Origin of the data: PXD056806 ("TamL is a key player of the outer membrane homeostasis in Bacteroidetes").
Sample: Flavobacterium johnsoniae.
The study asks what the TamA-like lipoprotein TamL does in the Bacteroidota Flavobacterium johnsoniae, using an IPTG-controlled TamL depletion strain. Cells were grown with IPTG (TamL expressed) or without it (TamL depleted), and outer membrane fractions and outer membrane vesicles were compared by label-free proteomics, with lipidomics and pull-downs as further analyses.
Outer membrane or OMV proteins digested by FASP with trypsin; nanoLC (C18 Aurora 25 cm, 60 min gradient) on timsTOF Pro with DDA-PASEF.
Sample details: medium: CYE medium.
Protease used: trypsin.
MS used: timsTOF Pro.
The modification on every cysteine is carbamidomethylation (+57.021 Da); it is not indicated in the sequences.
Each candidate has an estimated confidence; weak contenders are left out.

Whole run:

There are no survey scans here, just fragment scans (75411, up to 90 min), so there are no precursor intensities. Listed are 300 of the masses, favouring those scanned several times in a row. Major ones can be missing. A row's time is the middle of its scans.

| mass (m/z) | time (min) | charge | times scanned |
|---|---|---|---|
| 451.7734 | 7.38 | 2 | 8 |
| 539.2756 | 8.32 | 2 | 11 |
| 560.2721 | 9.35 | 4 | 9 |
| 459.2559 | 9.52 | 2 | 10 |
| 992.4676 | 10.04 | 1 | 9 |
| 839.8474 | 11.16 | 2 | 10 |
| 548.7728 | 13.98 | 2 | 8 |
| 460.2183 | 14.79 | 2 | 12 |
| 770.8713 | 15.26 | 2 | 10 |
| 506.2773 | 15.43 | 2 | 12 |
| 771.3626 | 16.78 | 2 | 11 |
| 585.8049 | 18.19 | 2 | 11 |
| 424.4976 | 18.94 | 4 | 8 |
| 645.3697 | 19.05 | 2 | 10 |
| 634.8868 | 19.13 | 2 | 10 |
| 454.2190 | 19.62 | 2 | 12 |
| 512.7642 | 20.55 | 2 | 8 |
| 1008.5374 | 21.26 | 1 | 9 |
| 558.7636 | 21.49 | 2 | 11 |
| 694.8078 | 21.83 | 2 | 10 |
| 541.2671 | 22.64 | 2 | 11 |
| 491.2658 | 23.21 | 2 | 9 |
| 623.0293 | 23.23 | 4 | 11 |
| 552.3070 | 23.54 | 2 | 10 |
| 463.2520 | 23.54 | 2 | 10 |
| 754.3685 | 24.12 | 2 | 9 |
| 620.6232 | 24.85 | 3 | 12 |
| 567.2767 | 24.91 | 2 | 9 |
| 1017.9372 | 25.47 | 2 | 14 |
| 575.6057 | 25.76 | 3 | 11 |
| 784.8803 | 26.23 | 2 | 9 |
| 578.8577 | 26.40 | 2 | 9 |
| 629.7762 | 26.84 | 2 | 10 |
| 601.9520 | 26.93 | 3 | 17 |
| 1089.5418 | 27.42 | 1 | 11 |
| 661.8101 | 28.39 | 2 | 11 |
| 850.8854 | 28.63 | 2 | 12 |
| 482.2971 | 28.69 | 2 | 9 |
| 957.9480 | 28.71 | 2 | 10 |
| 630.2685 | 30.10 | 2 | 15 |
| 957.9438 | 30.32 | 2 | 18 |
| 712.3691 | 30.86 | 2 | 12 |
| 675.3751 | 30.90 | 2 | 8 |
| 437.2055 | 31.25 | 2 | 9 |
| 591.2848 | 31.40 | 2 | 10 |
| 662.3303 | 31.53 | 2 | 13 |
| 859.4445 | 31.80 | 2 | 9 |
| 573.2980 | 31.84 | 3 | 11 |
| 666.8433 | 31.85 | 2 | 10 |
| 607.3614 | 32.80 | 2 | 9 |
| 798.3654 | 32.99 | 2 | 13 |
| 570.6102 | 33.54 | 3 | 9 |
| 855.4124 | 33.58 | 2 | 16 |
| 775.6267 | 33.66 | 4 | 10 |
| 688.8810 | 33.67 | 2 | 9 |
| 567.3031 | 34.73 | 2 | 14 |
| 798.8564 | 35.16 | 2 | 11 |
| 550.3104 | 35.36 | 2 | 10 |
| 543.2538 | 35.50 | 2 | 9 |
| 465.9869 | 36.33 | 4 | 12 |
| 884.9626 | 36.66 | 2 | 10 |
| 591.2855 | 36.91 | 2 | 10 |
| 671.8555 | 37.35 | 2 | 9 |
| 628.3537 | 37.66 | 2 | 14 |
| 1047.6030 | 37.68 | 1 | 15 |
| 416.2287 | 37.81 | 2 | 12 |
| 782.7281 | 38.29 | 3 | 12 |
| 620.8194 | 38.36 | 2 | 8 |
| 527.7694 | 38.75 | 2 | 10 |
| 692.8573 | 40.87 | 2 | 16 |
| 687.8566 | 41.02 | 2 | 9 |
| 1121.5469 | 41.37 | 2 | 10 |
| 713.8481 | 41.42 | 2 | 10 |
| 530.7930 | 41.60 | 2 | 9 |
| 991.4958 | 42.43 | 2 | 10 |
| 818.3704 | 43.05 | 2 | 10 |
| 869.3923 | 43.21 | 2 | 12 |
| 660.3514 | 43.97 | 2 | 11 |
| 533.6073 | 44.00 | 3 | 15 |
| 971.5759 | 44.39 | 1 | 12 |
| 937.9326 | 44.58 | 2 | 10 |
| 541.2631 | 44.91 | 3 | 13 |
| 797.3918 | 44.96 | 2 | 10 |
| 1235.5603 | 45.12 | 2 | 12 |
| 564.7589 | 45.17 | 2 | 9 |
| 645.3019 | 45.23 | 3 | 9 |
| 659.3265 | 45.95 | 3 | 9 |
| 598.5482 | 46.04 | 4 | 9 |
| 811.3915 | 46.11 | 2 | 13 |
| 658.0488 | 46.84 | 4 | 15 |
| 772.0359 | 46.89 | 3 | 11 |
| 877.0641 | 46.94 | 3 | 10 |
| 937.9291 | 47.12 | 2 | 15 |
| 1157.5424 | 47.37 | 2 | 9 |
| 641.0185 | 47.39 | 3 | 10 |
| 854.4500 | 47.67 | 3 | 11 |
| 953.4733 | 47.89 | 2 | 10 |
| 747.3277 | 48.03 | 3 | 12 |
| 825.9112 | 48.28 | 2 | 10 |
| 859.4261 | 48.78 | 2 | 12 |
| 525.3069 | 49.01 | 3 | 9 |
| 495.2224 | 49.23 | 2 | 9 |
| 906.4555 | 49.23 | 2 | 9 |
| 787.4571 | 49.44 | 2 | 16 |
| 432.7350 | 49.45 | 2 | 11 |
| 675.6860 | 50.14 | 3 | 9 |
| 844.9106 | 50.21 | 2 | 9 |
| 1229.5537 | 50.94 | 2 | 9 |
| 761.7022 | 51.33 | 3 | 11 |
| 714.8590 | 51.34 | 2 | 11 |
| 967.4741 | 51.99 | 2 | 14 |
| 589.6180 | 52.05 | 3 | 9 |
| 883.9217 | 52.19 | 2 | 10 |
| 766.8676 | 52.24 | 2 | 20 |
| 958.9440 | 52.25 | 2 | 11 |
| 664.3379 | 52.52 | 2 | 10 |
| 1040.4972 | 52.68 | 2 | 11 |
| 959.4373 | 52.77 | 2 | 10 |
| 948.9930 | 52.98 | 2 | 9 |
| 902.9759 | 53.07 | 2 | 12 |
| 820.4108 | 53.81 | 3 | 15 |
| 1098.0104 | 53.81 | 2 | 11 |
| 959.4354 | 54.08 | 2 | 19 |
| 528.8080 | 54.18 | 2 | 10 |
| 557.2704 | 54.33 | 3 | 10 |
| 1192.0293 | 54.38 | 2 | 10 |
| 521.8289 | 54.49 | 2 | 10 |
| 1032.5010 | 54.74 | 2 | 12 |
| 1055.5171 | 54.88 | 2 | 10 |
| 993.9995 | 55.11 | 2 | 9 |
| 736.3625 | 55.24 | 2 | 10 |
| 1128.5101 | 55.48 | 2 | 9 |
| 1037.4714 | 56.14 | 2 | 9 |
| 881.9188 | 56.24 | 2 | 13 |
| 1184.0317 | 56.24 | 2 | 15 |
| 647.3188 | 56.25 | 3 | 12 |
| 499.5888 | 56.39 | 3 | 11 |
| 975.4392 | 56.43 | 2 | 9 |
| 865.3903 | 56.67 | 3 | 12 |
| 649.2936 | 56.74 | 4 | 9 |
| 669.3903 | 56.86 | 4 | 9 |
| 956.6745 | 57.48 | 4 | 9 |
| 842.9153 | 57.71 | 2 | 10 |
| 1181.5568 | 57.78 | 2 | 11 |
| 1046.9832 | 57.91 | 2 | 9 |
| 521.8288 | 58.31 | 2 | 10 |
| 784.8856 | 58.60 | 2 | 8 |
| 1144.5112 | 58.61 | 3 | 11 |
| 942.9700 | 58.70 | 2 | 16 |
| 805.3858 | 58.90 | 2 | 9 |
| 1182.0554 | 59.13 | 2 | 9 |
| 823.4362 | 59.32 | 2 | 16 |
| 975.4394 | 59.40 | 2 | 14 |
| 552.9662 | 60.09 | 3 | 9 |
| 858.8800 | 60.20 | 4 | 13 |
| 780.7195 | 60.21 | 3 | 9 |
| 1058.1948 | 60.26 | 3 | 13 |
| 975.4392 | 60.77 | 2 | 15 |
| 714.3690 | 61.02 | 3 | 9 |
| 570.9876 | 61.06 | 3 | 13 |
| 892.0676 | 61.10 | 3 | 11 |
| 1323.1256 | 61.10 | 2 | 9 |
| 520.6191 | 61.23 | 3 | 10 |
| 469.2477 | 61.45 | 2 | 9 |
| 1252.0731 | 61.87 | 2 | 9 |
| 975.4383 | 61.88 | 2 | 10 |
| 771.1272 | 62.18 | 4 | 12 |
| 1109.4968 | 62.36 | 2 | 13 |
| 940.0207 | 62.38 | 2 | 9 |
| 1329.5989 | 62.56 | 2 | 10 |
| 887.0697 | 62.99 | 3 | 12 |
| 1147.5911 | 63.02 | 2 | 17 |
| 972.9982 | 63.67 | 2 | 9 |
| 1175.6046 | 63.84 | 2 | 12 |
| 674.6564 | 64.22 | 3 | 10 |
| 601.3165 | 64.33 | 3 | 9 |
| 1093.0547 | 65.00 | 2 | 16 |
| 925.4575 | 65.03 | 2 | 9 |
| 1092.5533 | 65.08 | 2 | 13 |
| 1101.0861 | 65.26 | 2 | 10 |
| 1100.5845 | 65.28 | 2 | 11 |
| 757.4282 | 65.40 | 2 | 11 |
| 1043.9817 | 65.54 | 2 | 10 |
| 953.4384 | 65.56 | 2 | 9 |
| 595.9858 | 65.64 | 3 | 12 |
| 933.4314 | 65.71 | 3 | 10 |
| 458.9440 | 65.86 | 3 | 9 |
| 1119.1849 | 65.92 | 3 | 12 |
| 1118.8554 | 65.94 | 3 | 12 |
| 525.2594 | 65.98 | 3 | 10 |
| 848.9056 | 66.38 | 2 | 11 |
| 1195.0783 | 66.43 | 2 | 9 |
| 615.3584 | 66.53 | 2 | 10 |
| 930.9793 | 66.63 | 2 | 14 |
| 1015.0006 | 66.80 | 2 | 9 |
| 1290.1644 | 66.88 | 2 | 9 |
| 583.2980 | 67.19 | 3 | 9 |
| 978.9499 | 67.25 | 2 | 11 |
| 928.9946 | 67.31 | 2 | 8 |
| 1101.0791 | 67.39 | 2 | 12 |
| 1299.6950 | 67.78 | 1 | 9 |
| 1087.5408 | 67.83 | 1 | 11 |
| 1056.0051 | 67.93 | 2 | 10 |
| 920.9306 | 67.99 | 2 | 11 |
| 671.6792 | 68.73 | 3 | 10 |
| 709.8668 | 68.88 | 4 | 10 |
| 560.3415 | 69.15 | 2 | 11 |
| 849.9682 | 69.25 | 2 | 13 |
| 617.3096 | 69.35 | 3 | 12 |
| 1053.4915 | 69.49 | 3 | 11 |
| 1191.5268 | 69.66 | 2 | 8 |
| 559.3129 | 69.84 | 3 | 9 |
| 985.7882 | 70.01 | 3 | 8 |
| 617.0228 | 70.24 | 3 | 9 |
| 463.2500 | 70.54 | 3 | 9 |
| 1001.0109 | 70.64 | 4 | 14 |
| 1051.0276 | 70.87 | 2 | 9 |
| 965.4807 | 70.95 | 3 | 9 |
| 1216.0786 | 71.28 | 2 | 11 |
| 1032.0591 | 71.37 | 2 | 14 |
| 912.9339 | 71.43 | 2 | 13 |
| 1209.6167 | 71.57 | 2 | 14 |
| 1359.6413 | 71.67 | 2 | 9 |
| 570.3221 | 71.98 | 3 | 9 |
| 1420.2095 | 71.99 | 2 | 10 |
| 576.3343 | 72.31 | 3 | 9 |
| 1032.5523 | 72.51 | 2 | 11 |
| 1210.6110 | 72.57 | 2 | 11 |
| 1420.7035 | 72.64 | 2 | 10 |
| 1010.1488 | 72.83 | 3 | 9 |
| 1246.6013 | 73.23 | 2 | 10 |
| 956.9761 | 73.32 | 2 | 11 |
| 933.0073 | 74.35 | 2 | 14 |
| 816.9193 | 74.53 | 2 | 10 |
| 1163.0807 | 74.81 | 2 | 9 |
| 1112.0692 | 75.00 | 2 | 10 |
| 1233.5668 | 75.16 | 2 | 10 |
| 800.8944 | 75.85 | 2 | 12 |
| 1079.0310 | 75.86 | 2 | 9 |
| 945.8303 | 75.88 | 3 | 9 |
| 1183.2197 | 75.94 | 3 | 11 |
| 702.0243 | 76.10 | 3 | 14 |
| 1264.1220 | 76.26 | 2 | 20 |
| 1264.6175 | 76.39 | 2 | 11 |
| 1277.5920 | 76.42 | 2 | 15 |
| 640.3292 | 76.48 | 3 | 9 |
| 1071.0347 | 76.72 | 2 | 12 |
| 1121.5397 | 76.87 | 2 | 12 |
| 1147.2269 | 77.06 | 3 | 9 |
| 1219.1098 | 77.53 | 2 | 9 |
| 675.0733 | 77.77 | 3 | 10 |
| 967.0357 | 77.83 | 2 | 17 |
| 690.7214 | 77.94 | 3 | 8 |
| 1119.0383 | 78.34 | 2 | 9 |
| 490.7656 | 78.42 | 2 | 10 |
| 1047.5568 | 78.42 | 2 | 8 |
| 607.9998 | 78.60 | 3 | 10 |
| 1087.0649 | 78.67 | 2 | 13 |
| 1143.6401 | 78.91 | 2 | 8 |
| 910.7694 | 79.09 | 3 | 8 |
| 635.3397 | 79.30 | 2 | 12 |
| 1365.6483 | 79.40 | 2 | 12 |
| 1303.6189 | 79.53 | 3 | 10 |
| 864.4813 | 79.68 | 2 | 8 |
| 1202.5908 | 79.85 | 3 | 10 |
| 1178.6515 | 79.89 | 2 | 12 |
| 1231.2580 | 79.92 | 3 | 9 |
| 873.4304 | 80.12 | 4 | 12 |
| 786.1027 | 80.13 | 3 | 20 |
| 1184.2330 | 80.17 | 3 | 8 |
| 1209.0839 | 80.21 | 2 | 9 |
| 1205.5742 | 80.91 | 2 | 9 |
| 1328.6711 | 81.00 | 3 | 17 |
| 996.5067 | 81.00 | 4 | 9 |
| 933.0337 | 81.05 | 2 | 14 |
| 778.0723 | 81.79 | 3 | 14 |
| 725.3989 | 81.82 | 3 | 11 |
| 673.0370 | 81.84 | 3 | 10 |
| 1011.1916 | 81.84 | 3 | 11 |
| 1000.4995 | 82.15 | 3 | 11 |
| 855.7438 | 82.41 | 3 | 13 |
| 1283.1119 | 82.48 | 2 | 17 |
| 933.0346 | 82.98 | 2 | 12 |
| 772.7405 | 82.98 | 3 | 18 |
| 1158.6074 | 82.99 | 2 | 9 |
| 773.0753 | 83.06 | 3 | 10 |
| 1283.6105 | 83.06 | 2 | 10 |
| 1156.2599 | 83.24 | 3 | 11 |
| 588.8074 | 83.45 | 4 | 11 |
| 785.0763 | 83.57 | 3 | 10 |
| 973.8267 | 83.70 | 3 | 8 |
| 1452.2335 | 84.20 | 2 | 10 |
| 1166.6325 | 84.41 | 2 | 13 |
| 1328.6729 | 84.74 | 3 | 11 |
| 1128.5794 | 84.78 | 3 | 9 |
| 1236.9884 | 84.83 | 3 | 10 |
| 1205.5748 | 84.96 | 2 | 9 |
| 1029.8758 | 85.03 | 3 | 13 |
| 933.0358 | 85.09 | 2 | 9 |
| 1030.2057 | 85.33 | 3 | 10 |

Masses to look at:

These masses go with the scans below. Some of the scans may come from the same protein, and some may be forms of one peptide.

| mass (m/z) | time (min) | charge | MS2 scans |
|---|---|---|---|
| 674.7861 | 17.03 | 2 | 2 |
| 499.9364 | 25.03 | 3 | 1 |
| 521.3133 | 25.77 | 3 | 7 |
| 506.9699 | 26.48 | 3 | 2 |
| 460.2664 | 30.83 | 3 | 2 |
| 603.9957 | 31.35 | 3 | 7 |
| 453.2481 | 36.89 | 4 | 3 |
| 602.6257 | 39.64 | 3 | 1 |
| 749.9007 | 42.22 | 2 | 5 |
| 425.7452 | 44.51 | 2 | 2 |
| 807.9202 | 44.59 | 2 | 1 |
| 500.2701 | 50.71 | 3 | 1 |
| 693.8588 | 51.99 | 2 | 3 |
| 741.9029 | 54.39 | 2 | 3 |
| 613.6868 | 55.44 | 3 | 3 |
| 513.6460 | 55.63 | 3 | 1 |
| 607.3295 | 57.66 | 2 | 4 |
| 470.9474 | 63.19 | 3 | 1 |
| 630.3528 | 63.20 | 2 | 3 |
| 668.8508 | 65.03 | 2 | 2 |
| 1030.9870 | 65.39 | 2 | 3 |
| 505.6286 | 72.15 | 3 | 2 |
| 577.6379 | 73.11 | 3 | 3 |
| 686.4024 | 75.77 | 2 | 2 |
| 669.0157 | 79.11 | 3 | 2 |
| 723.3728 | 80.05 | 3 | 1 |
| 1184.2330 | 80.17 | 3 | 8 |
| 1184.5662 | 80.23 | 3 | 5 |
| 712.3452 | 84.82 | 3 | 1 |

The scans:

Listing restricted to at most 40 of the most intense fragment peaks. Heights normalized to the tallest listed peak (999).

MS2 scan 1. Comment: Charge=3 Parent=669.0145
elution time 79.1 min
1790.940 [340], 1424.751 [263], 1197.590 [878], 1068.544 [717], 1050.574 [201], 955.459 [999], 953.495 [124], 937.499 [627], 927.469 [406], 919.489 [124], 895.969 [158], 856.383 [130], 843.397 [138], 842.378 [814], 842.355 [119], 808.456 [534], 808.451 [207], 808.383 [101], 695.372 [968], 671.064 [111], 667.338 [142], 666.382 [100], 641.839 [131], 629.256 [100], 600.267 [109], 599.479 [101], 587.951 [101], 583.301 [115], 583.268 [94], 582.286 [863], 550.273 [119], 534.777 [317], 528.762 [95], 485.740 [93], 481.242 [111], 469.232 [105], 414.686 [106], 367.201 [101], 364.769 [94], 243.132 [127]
Proposed peptide: VDFTHNQILEILTNYGK
Confidence: confident, 99%
Peaks accounted for: y3 367.20; y4 481.24; y5 582.29; y6 695.37; y7 808.46; y8 937.50; y9 1050.57; y15 1790.94; y15(2+) 895.97; y16(2+) 953.50; b5 600.27; b7 842.38; b8 955.46; b9 1068.54; b9(2+) 534.78; b10 1197.59; y8-H2O 919.49; b8-H2O(2+) 469.23; a8 927.47; internal LE 243.13

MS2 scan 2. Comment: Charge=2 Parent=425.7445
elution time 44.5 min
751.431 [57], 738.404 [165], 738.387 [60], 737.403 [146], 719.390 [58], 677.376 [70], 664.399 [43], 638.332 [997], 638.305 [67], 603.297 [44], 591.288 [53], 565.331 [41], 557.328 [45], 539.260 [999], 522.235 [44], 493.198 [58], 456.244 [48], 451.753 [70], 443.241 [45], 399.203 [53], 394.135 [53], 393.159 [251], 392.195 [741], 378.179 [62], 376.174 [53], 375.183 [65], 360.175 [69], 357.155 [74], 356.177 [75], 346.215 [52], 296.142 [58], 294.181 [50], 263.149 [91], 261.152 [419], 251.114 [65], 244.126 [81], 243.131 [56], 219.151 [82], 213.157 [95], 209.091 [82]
Proposed peptide: IVVFMNK
Confidence: confident, 99%
Peaks accounted for: y2 261.15; y3 392.20; y4 539.26; y5 638.33; y6 737.40; b2 213.16; y2-NH3 244.13; y4-NH3 522.24; internal VFM 378.18; internal FMN 393.16

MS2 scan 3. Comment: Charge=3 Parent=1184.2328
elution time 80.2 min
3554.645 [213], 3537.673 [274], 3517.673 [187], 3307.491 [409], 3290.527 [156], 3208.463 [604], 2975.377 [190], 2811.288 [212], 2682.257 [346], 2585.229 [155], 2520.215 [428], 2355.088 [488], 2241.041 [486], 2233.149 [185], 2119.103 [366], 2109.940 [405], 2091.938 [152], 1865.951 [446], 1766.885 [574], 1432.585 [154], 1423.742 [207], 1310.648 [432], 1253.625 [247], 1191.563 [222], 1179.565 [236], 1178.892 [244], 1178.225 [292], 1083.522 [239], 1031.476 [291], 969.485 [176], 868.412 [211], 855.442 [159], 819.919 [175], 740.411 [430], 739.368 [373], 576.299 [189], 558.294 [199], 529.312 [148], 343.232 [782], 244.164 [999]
Proposed peptide: DLLSFYEYDGDNGPVVQGSALGGLNNDPNWVPK
Confidence: confident, 99%
Peaks accounted for: y2 244.16; y3 343.23; y4 529.31; y6 740.41; y7 855.44; y8 969.49; y9 1083.52; y11 1253.63; y12 1310.65; y13 1423.74; y16(2+) 819.92; y17 1766.89; y18 1865.95; y21 2119.10; y22 2233.15; y25 2520.22; y28 2975.38; b5 576.30; b6 739.37; b7 868.41; b8 1031.48; b12 1432.59; b21 2241.04; b23 2355.09; b27 2811.29; b30 3208.46; b31 3307.49; y10-NH3 1179.57; b5-H2O 558.29; b20-H2O 2109.94; b31-NH3 3290.53; precursor-H2O(3+) 1178.23

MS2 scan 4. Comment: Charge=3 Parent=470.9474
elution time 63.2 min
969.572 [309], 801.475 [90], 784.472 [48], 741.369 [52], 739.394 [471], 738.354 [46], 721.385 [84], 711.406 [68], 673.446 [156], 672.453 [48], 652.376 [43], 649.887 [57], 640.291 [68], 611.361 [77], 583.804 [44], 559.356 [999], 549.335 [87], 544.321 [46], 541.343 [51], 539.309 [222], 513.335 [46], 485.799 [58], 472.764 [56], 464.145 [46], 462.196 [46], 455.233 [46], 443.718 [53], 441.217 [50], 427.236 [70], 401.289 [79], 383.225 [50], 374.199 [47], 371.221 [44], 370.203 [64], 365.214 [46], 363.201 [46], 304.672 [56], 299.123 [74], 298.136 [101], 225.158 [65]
Proposed peptide: AEIKPAEISAILR
Confidence: confident, 99%
Peaks accounted for: y3 401.29; y5 559.36; y6 672.45; y7 801.48; y9 969.57; y10(2+) 549.34; b5 539.31; b7 739.39; b7(2+) 370.20; y5-H2O 541.34; b7-H2O 721.39; a7 711.41

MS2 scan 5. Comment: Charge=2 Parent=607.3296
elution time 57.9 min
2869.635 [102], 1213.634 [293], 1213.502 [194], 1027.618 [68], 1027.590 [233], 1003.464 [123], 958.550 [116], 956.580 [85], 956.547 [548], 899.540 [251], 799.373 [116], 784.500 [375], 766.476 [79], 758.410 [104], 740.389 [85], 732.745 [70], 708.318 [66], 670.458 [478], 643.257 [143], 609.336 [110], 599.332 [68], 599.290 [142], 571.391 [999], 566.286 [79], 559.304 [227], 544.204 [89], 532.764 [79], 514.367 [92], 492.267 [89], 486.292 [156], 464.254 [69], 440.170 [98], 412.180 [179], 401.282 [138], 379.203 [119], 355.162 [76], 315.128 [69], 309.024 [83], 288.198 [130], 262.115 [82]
Proposed peptide: GEAGDNVGLLLR
Confidence: confident, 99%
Peaks accounted for: y2 288.20; y3 401.28; y4 514.37; y5 571.39; y6 670.46; y7 784.50; y8 899.54; y9 956.55; y10 1027.59; b4 315.13; b6 544.20; b7 643.26

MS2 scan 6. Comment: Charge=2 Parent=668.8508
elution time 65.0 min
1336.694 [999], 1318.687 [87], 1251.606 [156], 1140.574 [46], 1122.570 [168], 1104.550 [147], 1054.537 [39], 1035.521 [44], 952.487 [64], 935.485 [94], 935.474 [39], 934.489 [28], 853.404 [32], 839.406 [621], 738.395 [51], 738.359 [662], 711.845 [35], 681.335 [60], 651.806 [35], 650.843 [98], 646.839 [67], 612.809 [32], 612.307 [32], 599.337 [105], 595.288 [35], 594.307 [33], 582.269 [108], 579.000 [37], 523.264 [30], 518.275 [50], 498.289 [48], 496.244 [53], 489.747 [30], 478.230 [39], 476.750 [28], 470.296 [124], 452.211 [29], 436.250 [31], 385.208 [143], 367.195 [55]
Proposed peptide: LTST[Dehydrated]ITGVEMFR
Confidence: probable, 85%
Peaks accounted for: y4 582.27; y5 681.34; y6 738.36; y7 839.41; y8 952.49; y8(2+) 476.75; y9 1035.52; y9(2+) 518.28; y10 1122.57; y11(2+) 612.31; b4 385.21; b5 498.29; b6 599.34; y8-H2O 934.49; y8-NH3 935.47; y10-H2O 1104.55; b4-H2O 367.20; a5 470.30; precursor 1336.69; y11(2+) M+1 612.81

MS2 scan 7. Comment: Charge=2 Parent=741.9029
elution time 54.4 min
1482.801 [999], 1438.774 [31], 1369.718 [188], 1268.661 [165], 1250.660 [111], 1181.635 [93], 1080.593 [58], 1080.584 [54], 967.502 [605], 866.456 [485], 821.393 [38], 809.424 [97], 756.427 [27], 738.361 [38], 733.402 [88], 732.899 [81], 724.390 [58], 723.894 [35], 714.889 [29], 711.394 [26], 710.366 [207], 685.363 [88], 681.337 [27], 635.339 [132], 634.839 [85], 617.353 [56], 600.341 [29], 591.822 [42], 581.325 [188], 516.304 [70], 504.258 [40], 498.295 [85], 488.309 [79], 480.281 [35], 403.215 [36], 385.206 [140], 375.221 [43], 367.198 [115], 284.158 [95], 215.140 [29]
Against scan 6, this peptide measures about 146.10 Da heavier. Moved by the same mass, divided by the ion's charge: that scan's y9 to 1181.64 (y10 here), y10 to 1268.66 (y11 here), y11(2+) to 685.36 (y12(2+) here).
Proposed peptide: LTSTITGVEMFRK
Confidence: confident, 99%
Peaks accounted for: y4 581.33; y5 710.37; y7 866.46; y8 967.50; y9 1080.58; y10 1181.64; y11 1268.66; y11(2+) 634.84; y12 1369.72; y12(2+) 685.36; b2 215.14; b4 403.22; b5 516.30; b6 617.35; y11-H2O 1250.66; b3-H2O 284.16; b4-H2O 385.21; b5-H2O 498.30; a5 488.31; precursor-H2O(2+) 732.90; precursor 1482.80; y11(2+) M+1 635.34; precursor-H2O(2+) M+1 733.40

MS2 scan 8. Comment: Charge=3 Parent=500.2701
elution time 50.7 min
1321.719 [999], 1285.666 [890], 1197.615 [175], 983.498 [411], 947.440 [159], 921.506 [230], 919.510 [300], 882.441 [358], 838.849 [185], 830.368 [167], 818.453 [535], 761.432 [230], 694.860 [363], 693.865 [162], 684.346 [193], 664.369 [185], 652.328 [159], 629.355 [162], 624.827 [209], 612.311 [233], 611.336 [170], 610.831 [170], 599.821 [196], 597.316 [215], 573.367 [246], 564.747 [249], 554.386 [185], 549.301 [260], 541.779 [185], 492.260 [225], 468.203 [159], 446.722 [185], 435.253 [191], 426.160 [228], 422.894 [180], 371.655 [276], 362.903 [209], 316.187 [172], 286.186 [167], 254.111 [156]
Compared with scan 7, this peptide measures about 16.00 Da heavier. Moved by the same mass: that scan's y4 to 597.32, y7 to 882.44, y8 to 983.50, y10 to 1197.62.
Proposed peptide: LTSTITGVEM[Oxidation]FRK
Confidence: probable, 90%
Peaks accounted for: y4 597.32; y7 882.44; y8 983.50; y8(2+) 492.26; y10 1197.62; y2-NH3 286.19; y6-CH4SO 761.43; y7-CH4SO 818.45; y12-H2O(2+) 684.35

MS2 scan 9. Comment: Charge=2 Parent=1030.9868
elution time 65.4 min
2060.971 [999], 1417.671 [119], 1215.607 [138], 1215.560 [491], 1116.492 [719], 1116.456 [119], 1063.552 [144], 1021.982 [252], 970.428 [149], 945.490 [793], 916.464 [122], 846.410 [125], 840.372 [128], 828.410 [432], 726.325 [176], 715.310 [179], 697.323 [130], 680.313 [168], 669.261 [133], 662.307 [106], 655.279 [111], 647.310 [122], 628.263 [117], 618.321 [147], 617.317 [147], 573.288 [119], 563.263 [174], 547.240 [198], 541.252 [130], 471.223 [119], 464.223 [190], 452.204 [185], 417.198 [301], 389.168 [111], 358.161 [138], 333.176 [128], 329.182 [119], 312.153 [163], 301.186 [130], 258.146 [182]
Proposed peptide: ASAVTESSLVFENYTEDAK
Confidence: probable, 90%
Peaks accounted for: y3 333.18; y5 563.26; y6 726.33; y7 840.37; y9 1116.49; y10 1215.56; b4 329.18; b9 846.41; b10 945.49; b6-H2O 541.25; b9-H2O 828.41; a4 301.19; precursor-H2O(2+) 1021.98; precursor 2060.97; internal SAV 258.15; internal VTES 417.20

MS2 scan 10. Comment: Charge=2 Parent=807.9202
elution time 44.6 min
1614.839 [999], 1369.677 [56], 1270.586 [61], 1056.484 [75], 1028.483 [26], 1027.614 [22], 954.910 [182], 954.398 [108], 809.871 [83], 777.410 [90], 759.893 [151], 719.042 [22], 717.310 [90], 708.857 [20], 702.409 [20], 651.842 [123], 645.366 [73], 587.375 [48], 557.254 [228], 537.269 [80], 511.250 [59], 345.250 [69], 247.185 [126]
Proposed peptide: VVDQDPKMDELVVK
Confidence: probable, 90%
Peaks accounted for: y3 345.25; y5 587.38; y6 702.41; y12(2+) 708.86; b5 557.25; b9 1028.48; b11 1270.59; b12 1369.68; precursor 1614.84

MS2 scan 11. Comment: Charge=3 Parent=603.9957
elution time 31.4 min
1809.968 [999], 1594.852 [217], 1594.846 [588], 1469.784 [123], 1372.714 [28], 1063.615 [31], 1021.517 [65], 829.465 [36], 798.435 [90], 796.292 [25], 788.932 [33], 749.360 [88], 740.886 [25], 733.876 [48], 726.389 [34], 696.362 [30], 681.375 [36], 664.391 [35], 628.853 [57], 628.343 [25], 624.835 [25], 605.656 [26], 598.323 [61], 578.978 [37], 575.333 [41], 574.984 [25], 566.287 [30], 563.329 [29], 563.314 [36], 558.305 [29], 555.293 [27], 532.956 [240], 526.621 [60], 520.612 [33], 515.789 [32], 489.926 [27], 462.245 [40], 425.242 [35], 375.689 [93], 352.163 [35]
Proposed peptide: SKPHLNIGTIGHVDHGK
Confidence: probable, 90%
Peaks accounted for: y5 555.29; y7 749.36; y15 1594.85; y16(3+) 574.98; b5 563.33; b12(2+) 628.34; b14 1469.78; y11-H2O(2+) 558.31; y14-NH3(2+) 740.89; y15-H2O(2+) 788.93; b8-H2O 829.47; b14-H2O(2+) 726.39; precursor-NH3(3+) 598.32; precursor 1809.97; internal HVD 352.16; internal PHLN 462.25; internal PHLNI 575.33

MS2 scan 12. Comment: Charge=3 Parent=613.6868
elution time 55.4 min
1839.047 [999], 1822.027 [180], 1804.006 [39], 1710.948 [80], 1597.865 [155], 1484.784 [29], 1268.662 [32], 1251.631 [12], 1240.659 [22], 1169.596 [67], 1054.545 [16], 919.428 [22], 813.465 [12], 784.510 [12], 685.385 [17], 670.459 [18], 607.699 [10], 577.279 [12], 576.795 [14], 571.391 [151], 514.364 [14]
Against scan 5, the neutral mass is about 625.39 Da heavier. The peaks in common include scan 5's y4, y5, y6 and y7. Moved by the same mass: scan 5's b6 to 1169.60 (b11 here), b7 to 1268.66 (b12 here).
Proposed peptide: KILDRGEAGDNVGLLLR
Confidence: confident, 99%
Peaks accounted for: y4 514.36; y5 571.39; y6 670.46; y7 784.51; y13(2+) 685.39; y14 1484.78; y15 1597.87; y16 1710.95; b11 1169.60; b12 1268.66; b11-NH3(2+) 576.80; b12-NH3 1251.63; a12 1240.66; precursor 1839.05

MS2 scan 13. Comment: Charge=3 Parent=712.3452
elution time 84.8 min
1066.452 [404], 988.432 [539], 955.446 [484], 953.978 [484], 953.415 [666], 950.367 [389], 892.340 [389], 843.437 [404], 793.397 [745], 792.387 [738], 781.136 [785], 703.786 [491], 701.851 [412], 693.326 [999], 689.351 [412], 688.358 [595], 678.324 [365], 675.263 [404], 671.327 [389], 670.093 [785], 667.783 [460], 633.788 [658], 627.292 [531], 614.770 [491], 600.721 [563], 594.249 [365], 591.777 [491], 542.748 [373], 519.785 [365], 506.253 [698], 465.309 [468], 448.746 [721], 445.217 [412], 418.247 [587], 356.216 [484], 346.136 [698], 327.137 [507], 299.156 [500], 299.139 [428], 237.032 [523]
Proposed peptide: VDMVDDAELLELVEM[Oxidation]EIR
Confidence: probable, 90%
Peaks accounted for: y5 693.33; y6 792.39; b4 445.22; b6 675.26; b9 988.43; y6 M+1 793.40

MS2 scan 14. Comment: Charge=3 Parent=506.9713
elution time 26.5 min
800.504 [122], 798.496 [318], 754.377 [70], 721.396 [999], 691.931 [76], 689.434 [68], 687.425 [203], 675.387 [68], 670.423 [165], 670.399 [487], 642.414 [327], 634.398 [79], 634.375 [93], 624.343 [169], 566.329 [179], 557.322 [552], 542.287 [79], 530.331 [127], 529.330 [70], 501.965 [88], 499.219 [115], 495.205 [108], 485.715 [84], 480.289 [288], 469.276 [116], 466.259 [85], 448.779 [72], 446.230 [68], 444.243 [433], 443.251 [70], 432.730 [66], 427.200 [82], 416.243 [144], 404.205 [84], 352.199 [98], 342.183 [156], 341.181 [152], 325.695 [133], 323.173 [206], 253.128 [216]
Proposed peptide: RGMVIIKPGSVKPH
Confidence: confident, 99%
Peaks accounted for: y2 253.13; y4 480.29; y6 624.34; y7 721.40; b4 444.24; b5 557.32; b6 670.40; b7 798.50; y7-H2O(2+) 352.20; y8-H2O(2+) 416.24; y10-H2O(2+) 529.33; internal PGSV 341.18; internal PGSVK 469.28; internal PGSVKP 566.33

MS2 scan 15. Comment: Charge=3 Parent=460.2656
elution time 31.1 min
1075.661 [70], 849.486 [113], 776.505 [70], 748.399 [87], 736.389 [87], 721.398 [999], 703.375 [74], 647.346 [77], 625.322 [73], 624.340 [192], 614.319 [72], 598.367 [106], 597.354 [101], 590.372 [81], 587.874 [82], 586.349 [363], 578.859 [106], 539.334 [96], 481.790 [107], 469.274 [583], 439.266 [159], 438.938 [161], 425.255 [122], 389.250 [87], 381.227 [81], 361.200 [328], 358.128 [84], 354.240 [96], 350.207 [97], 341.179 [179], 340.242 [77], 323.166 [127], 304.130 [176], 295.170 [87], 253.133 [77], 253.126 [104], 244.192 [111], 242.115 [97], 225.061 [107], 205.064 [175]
Against scan 14, this peptide measures about 140.12 Da lighter. The peaks in common include that scan's y2, y6 and y7. Shifted by that mass: that scan's b4 to 304.13 (b3 here).
Proposed peptide: GM[Oxidation]VIIKPGSVKPH
Confidence: confident, 99%
Peaks accounted for: y2 253.13; y3 381.23; y6 624.34; y7 721.40; y7(2+) 361.20; y8 849.49; y8(2+) 425.26; y9(2+) 481.79; y10 1075.66; y11(2+) 587.87; b2 205.06; b3 304.13; y7-H2O 703.38; y11-H2O(2+) 578.86; internal PGS 242.12; internal PGSV 341.18; internal PGSVK 469.27

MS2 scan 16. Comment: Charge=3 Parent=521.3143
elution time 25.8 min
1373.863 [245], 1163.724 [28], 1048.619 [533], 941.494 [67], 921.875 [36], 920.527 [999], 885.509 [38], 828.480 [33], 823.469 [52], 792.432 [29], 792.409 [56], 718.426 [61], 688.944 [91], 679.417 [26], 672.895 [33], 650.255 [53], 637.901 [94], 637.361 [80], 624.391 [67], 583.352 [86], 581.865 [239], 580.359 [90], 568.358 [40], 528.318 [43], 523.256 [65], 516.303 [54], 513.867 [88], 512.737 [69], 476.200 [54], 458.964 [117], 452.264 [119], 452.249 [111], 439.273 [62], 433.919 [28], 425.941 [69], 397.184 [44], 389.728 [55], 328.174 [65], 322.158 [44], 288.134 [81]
Proposed peptide: GMVIIKPGSVKPHAK
Confidence: confident, 99%
Peaks accounted for: y4 452.26; y5 580.36; y6 679.42; y8 823.47; y9 920.53; y10 1048.62; y12(2+) 637.90; y13 1373.86; b3 288.13; b13(2+) 672.90; y9-NH3(2+) 452.25; y10-NH3(2+) 516.30; b6-H2O 624.39

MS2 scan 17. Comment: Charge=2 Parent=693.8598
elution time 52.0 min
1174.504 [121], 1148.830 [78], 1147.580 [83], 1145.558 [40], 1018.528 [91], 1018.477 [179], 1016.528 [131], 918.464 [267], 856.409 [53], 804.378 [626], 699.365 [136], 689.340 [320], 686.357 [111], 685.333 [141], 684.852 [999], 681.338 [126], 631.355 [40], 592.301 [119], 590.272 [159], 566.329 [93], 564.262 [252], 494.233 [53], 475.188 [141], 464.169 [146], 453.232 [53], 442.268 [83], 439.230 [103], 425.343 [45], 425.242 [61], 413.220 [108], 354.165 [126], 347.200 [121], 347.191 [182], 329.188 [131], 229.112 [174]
Proposed peptide: QLEVLDVNEEAK
Confidence: confident, 99%
Peaks accounted for: y3 347.19; y5 590.27; y6 689.34; y7 804.38; y9 1016.53; y10 1145.56; y3-H2O 329.19; b3-NH3 354.17; b4-NH3 453.23; b6-NH3 681.34; precursor-H2O(2+) 684.85; precursor-NH3(2+) 685.33

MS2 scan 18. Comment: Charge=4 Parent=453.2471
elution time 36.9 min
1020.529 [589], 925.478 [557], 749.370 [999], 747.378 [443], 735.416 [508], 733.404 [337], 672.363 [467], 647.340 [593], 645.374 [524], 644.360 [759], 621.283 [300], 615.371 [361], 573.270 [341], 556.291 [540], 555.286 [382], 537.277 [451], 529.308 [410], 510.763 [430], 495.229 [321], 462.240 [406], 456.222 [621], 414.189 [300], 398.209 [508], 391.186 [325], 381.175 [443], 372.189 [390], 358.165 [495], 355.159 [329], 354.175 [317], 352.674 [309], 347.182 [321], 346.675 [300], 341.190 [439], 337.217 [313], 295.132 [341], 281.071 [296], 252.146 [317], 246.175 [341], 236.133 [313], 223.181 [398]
Proposed peptide: SKPHLNIGTIGHVDHGK
Confidence: probable, 90%
Peaks accounted for: y3 341.19; y4 456.22; y5 555.29; y6(2+) 346.68; y7 749.37; y10 1020.53; y10(2+) 510.76; y5-H2O 537.28; y13-NH3(2+) 672.36

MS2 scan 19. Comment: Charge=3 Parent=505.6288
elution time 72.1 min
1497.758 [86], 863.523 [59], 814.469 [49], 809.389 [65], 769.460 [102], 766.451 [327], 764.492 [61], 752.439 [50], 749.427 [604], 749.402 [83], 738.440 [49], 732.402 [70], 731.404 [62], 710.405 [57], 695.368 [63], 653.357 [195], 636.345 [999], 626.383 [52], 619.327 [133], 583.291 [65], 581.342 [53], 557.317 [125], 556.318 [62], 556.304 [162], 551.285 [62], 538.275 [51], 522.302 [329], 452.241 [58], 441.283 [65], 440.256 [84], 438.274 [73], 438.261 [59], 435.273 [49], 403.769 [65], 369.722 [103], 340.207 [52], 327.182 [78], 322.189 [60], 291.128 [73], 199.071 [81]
Proposed peptide: VNKVDPLLNSLFR
Confidence: confident, 99%
Peaks accounted for: y2 322.19; y3 435.27; y4 522.30; y5 636.35; y6 749.43; b4 441.28; b5 556.30; b6 653.36; b6(2+) 327.18; b7 766.45; y5-NH3 619.33; y6-NH3 732.40

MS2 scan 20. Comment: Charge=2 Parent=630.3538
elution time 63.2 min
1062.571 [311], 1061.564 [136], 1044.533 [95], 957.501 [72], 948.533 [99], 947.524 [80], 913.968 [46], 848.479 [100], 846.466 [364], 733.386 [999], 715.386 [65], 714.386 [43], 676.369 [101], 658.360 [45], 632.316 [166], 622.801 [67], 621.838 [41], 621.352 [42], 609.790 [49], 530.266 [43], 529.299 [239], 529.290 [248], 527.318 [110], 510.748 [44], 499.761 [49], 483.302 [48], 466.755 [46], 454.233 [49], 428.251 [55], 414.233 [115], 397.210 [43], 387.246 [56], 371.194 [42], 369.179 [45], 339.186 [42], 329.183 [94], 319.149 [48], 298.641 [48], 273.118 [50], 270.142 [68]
Proposed peptide: VVNTLGFPIDGK
Confidence: confident, 99%
Peaks accounted for: y5 529.30; y6 676.37; y7 733.39; y8 846.47; y9 947.52; y10 1061.56; b4 414.23; b5 527.32; y6-H2O 658.36; y7-H2O 715.39; y10-NH3 1044.53; b4-NH3 397.21; b7-NH3 714.39; precursor-H2O(2+) 621.35; precursor-NH3(2+) 621.84; internal NTL 329.18; internal VNTL 428.25

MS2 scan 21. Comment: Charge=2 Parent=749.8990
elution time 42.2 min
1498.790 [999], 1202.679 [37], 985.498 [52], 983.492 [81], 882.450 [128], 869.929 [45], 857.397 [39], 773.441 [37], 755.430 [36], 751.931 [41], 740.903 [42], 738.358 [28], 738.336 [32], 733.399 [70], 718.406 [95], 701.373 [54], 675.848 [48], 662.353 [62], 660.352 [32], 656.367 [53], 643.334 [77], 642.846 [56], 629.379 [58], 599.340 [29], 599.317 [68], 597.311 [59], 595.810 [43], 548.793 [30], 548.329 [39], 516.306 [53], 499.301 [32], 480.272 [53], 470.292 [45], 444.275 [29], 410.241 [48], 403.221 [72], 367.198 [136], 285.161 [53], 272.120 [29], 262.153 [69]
Same neutral mass as scan 8, at another charge, but 8 min earlier. Recurring here: scan 8's y4, y7 and y8.
Proposed peptide: LTSTITGVEM[Oxidation]FRK
Confidence: confident, 99%
Peaks accounted for: y4 597.31; y7 882.45; y8 983.49; y9(2+) 548.79; y10(2+) 599.32; y11(2+) 642.85; b4 403.22; b5 516.31; b8 773.44; b6-H2O 599.34; b7-H2O 656.37; b8-H2O 755.43; precursor-H2O(2+) 740.90; precursor 1498.79

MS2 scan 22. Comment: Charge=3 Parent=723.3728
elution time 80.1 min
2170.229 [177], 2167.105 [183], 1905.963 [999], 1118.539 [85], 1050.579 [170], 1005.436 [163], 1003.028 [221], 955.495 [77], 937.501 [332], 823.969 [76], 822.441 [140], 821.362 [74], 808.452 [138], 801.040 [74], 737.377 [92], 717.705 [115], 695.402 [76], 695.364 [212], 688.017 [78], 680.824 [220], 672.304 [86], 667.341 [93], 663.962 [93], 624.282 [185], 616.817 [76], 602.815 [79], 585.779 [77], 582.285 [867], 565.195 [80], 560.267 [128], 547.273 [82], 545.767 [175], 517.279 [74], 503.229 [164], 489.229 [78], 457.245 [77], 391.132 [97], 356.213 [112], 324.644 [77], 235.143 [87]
Against scan 1, this peptide measures about 163.07 Da heavier. The peaks in common include scan 1's y5, y6, y7, y8 and y9. Shifted by that mass: scan 1's b7 to 1005.44 (b8 here), b8 to 1118.54 (b9 here).
Proposed peptide: YVDFTHNQILEILTNYGK
Confidence: confident, 99%
Peaks accounted for: y5 582.29; y6 695.36; y7 808.45; y8 937.50; y9 1050.58; y14(2+) 822.44; y16 1905.96; y17(2+) 1003.03; b8 1005.44; b8(2+) 503.23; b9 1118.54; b11(2+) 680.82; b12(2+) 737.38; y9-NH3(2+) 517.28; b11-NH3(2+) 672.30; a2 235.14; precursor-NH3(3+) 717.71

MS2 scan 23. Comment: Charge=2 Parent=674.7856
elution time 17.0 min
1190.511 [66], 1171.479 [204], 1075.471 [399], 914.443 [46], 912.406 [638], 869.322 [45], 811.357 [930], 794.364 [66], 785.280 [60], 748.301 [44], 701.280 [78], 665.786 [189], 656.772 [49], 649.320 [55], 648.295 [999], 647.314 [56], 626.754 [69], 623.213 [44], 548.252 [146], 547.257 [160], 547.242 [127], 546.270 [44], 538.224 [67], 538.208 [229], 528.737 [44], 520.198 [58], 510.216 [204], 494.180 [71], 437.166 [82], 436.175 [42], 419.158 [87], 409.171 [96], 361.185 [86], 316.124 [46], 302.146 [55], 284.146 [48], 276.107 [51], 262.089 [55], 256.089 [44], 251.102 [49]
Proposed peptide: ADSFSTSDFESR
Confidence: possible, 60%
Peaks accounted for: y9 1075.47; b3-H2O 256.09; precursor-H2O(2+) 665.79

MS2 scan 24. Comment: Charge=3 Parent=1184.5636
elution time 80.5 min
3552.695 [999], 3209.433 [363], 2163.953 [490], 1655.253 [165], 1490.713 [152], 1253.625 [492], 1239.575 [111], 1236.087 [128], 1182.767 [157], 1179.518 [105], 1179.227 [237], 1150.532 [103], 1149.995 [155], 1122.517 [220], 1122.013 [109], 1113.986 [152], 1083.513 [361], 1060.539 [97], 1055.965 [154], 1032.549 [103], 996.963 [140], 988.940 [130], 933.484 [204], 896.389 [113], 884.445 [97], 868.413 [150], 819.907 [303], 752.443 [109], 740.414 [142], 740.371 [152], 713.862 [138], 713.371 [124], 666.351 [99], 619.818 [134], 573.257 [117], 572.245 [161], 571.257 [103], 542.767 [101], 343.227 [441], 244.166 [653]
Proposed peptide: DLLSFYEYDGDNGPVVQGSALGGLNNDPNWVPK as its M+1 isotope
Confidence: likely, 65%
Lower-ranked matches: DLLSFYEYDGDN[Deamidated]GPVVQGSALGGLNNDPNWVPK (unlikely, 10%); DLLSFYEYDGDNGPVVQ[Deamidated]GSALGGLNNDPNWVPK (unlikely, 10%)
Fragments explained for the leading candidate: y2 244.17; y3 343.23; y6 740.41; y9 1083.51; y11 1253.63; y16(2+) 819.91; y18(2+) 933.48; y30 3209.43; b7 868.41

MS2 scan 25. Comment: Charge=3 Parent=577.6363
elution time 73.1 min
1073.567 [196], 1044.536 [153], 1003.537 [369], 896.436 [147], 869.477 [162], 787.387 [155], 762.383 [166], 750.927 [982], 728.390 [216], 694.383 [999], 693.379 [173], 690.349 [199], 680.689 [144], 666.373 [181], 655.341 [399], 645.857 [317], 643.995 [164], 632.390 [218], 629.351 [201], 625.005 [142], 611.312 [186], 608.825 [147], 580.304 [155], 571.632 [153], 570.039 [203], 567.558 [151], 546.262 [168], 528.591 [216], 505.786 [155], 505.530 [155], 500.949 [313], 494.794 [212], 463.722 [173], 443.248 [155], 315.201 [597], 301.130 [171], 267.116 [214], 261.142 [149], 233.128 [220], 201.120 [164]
Proposed peptide: DDLGNDIKDLGFIPAK
Confidence: probable, 90%
Peaks accounted for: y3 315.20; y9(2+) 494.79; y13(2+) 694.38; y14(2+) 750.93; y14(3+) 500.95; y2-NH3 201.12; precursor-H2O(3+) 571.63

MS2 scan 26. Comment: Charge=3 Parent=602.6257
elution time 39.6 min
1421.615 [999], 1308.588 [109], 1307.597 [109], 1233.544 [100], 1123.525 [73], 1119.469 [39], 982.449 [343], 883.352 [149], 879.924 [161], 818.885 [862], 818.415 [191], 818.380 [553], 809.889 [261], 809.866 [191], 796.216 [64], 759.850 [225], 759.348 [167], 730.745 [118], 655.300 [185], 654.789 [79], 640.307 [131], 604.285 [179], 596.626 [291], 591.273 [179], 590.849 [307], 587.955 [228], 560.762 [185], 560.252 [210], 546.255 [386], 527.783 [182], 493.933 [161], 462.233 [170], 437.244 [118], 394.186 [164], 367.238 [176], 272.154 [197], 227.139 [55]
Proposed peptide: GITINTSHVEYETAN[Deamidated]R
Confidence: probable, 85%
Peaks accounted for: y4 462.23; y5 591.27; y8 982.45; y9(2+) 560.25; y11 1307.60; y12 1421.62; y14(2+) 818.38; y13-NH3(2+) 759.35; y14-NH3(2+) 809.87; b4-H2O 367.24; precursor-H2O(3+) 596.63; y13-NH3(2+) M+1 759.85; y14(2+) M+1 818.89

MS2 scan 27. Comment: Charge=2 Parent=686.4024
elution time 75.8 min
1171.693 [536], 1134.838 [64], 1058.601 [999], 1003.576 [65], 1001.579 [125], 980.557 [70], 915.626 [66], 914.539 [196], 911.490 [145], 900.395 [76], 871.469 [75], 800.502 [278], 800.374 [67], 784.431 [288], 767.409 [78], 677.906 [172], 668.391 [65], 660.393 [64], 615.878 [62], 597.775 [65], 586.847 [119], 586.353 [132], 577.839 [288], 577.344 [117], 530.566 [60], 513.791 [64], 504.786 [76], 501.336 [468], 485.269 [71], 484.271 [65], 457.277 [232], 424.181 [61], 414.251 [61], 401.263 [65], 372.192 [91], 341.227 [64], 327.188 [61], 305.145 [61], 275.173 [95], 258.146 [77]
Proposed peptide: no reliable match

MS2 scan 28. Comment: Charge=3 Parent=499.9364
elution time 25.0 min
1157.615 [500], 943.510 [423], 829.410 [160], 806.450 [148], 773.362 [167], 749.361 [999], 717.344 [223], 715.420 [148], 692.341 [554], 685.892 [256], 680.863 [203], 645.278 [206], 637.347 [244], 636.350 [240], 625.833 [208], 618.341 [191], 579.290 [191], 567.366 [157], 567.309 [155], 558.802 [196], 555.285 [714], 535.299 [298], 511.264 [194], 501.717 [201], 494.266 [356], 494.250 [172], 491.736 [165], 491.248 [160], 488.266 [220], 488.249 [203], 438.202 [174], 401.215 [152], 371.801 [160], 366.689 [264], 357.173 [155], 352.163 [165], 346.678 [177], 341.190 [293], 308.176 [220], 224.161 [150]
Compared with scan 18, the neutral mass is about 312.17 Da lighter. Recurring here: scan 18's y3, y5, y6(2+) and y7.
Proposed peptide: HLNIGTIGHVDHGK
Confidence: confident, 99%
Peaks accounted for: y3 341.19; y5 555.29; y6 692.34; y6(2+) 346.68; y7 749.36; y11(2+) 567.31; y13(2+) 680.86; b5 535.30; b6 636.35; b8 806.45; b9 943.51; b11 1157.62; y4-H2O 438.20; y11-NH3(2+) 558.80; b6-H2O 618.34; precursor-NH3(3+) 494.27; internal HVD 352.16

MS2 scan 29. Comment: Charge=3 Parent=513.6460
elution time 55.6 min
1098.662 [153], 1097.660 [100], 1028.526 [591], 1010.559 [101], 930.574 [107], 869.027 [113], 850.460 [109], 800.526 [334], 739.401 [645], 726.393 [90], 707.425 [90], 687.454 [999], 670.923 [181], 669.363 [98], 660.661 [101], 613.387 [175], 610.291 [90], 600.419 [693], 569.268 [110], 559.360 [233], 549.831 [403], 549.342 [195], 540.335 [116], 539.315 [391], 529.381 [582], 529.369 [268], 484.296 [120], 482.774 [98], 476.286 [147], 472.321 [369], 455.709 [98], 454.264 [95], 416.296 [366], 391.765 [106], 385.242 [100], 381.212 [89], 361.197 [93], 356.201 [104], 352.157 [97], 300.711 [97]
Relative to scan 4, the neutral mass is about 128.10 Da heavier. Shared peaks include that scan's b5 and b7. Shifted by that mass, divided by the ion's charge: scan 4's y3 to 529.38 (y4 here), y5 to 687.45 (y6 here), y9 to 1097.66 (y10 here), y10(2+) to 613.39 (y11(2+) here).
Proposed peptide: AEIKPAEISAILRK
Confidence: confident, 99%
Peaks accounted for: y3 416.30; y4 529.38; y5 600.42; y5(2+) 300.71; y6 687.45; y7 800.53; y10 1097.66; y10(2+) 549.34; y11(2+) 613.39; b5 539.32; b7 739.40; b10 1010.56; y7-H2O(2+) 391.77; y10-H2O(2+) 540.34; b7-H2O(2+) 361.20; internal ISAI 385.24

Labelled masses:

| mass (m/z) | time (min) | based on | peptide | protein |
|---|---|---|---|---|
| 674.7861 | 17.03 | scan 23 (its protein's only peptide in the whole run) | ADSFSTSDFESR (uncertain) | Bacteroides conjugative transposon TraM protein (A0A1M5QNU0), if the peptide is right (rests on one peptide) |
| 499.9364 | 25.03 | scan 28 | HLNIGTIGHVDHGK | tuf |
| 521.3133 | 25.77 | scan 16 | GMVIIKPGSVKPHAK | tuf |
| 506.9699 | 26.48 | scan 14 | RGMVIIKPGSVKPH | tuf |
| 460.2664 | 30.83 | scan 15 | GM[Oxidation]VIIKPGSVKPH | tuf |
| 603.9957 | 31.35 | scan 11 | SKPHLNIGTIGHVDHGK | tuf |
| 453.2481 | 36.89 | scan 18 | SKPHLNIGTIGHVDHGK | tuf |
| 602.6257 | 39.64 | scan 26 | GITINTSHVEYETAN[Deamidated]R | tuf |
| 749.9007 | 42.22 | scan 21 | LTSTITGVEM[Oxidation]FRK | tuf |
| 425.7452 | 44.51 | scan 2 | IVVFMNK | tuf |
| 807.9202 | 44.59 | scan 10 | VVDQDPKMDELVVK | alpha-L-fucosidase (A5FIA5) |
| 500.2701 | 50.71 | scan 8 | LTSTITGVEM[Oxidation]FRK | tuf |
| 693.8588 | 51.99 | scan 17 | QLEVLDVNEEAK | Ppx/GppA phosphatase family protein (A0A1M5FMY7) |
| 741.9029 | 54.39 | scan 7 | LTSTITGVEMFRK | tuf |
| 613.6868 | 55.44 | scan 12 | KILDRGEAGDNVGLLLR | tuf |
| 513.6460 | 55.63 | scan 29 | AEIKPAEISAILRK | atpA |
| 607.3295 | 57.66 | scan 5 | GEAGDNVGLLLR | tuf |
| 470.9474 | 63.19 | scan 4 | AEIKPAEISAILR | atpA |
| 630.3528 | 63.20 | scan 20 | VVNTLGFPIDGK | atpA |
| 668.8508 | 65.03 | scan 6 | LTST[Dehydrated]ITGVEMFR | tuf |
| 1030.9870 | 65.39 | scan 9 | ASAVTESSLVFENYTEDAK | Peptidase family S33 (A5FJ69) |
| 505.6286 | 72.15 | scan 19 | VNKVDPLLNSLFR | Peptidase family S33 (A5FJ69) |
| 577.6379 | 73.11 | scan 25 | DDLGNDIKDLGFIPAK | Outer membrane protein beta-barrel domain-containing protein (A0A1M6WKS6) |
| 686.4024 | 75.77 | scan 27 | unlabelled | - |
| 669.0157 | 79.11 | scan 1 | VDFTHNQILEILTNYGK | alpha-L-fucosidase (A5FIA5) |
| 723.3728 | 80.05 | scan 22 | YVDFTHNQILEILTNYGK | alpha-L-fucosidase (A5FIA5) |
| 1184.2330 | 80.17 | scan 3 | DLLSFYEYDGDNGPVVQGSALGGLNNDPNWVPK | tuf |
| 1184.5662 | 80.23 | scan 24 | DLLSFYEYDGDNGPVVQGSALGGLNNDPNWVPK as its M+1 isotope (modification uncertain) | tuf |
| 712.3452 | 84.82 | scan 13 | VDMVDDAELLELVEM[Oxidation]EIR | tuf |

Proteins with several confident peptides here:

- Scans 1, 10 and 22: 3 peptides of alpha-L-fucosidase (Fjoh_2040, A5FIA5). These scans cover residues 214-231 and 272-285 of its 494 residues.
- Scans 2, 3, 5, 6, 7, 8, 11, 12, 13, 14, 15, 16, 18, 21, 24, 26 and 28: 13 peptides of Elongation factor Tu (tuf, A5FIJ9). These scans cover residues 9-25, 60-75, 131-188, 253-281 and 290-305 of its 395 residues.
- Scans 4, 20 and 29: 3 peptides of ATP synthase subunit alpha (atpA, A5FL34). These scans cover residues 2-15 and 108-119 of its 525 residues.
- Scans 9 and 19: 2 peptides of Peptidase family S33 (Fjoh_1717, A5FJ69). These scans cover residues 106-124 and 204-216 of its 315 residues.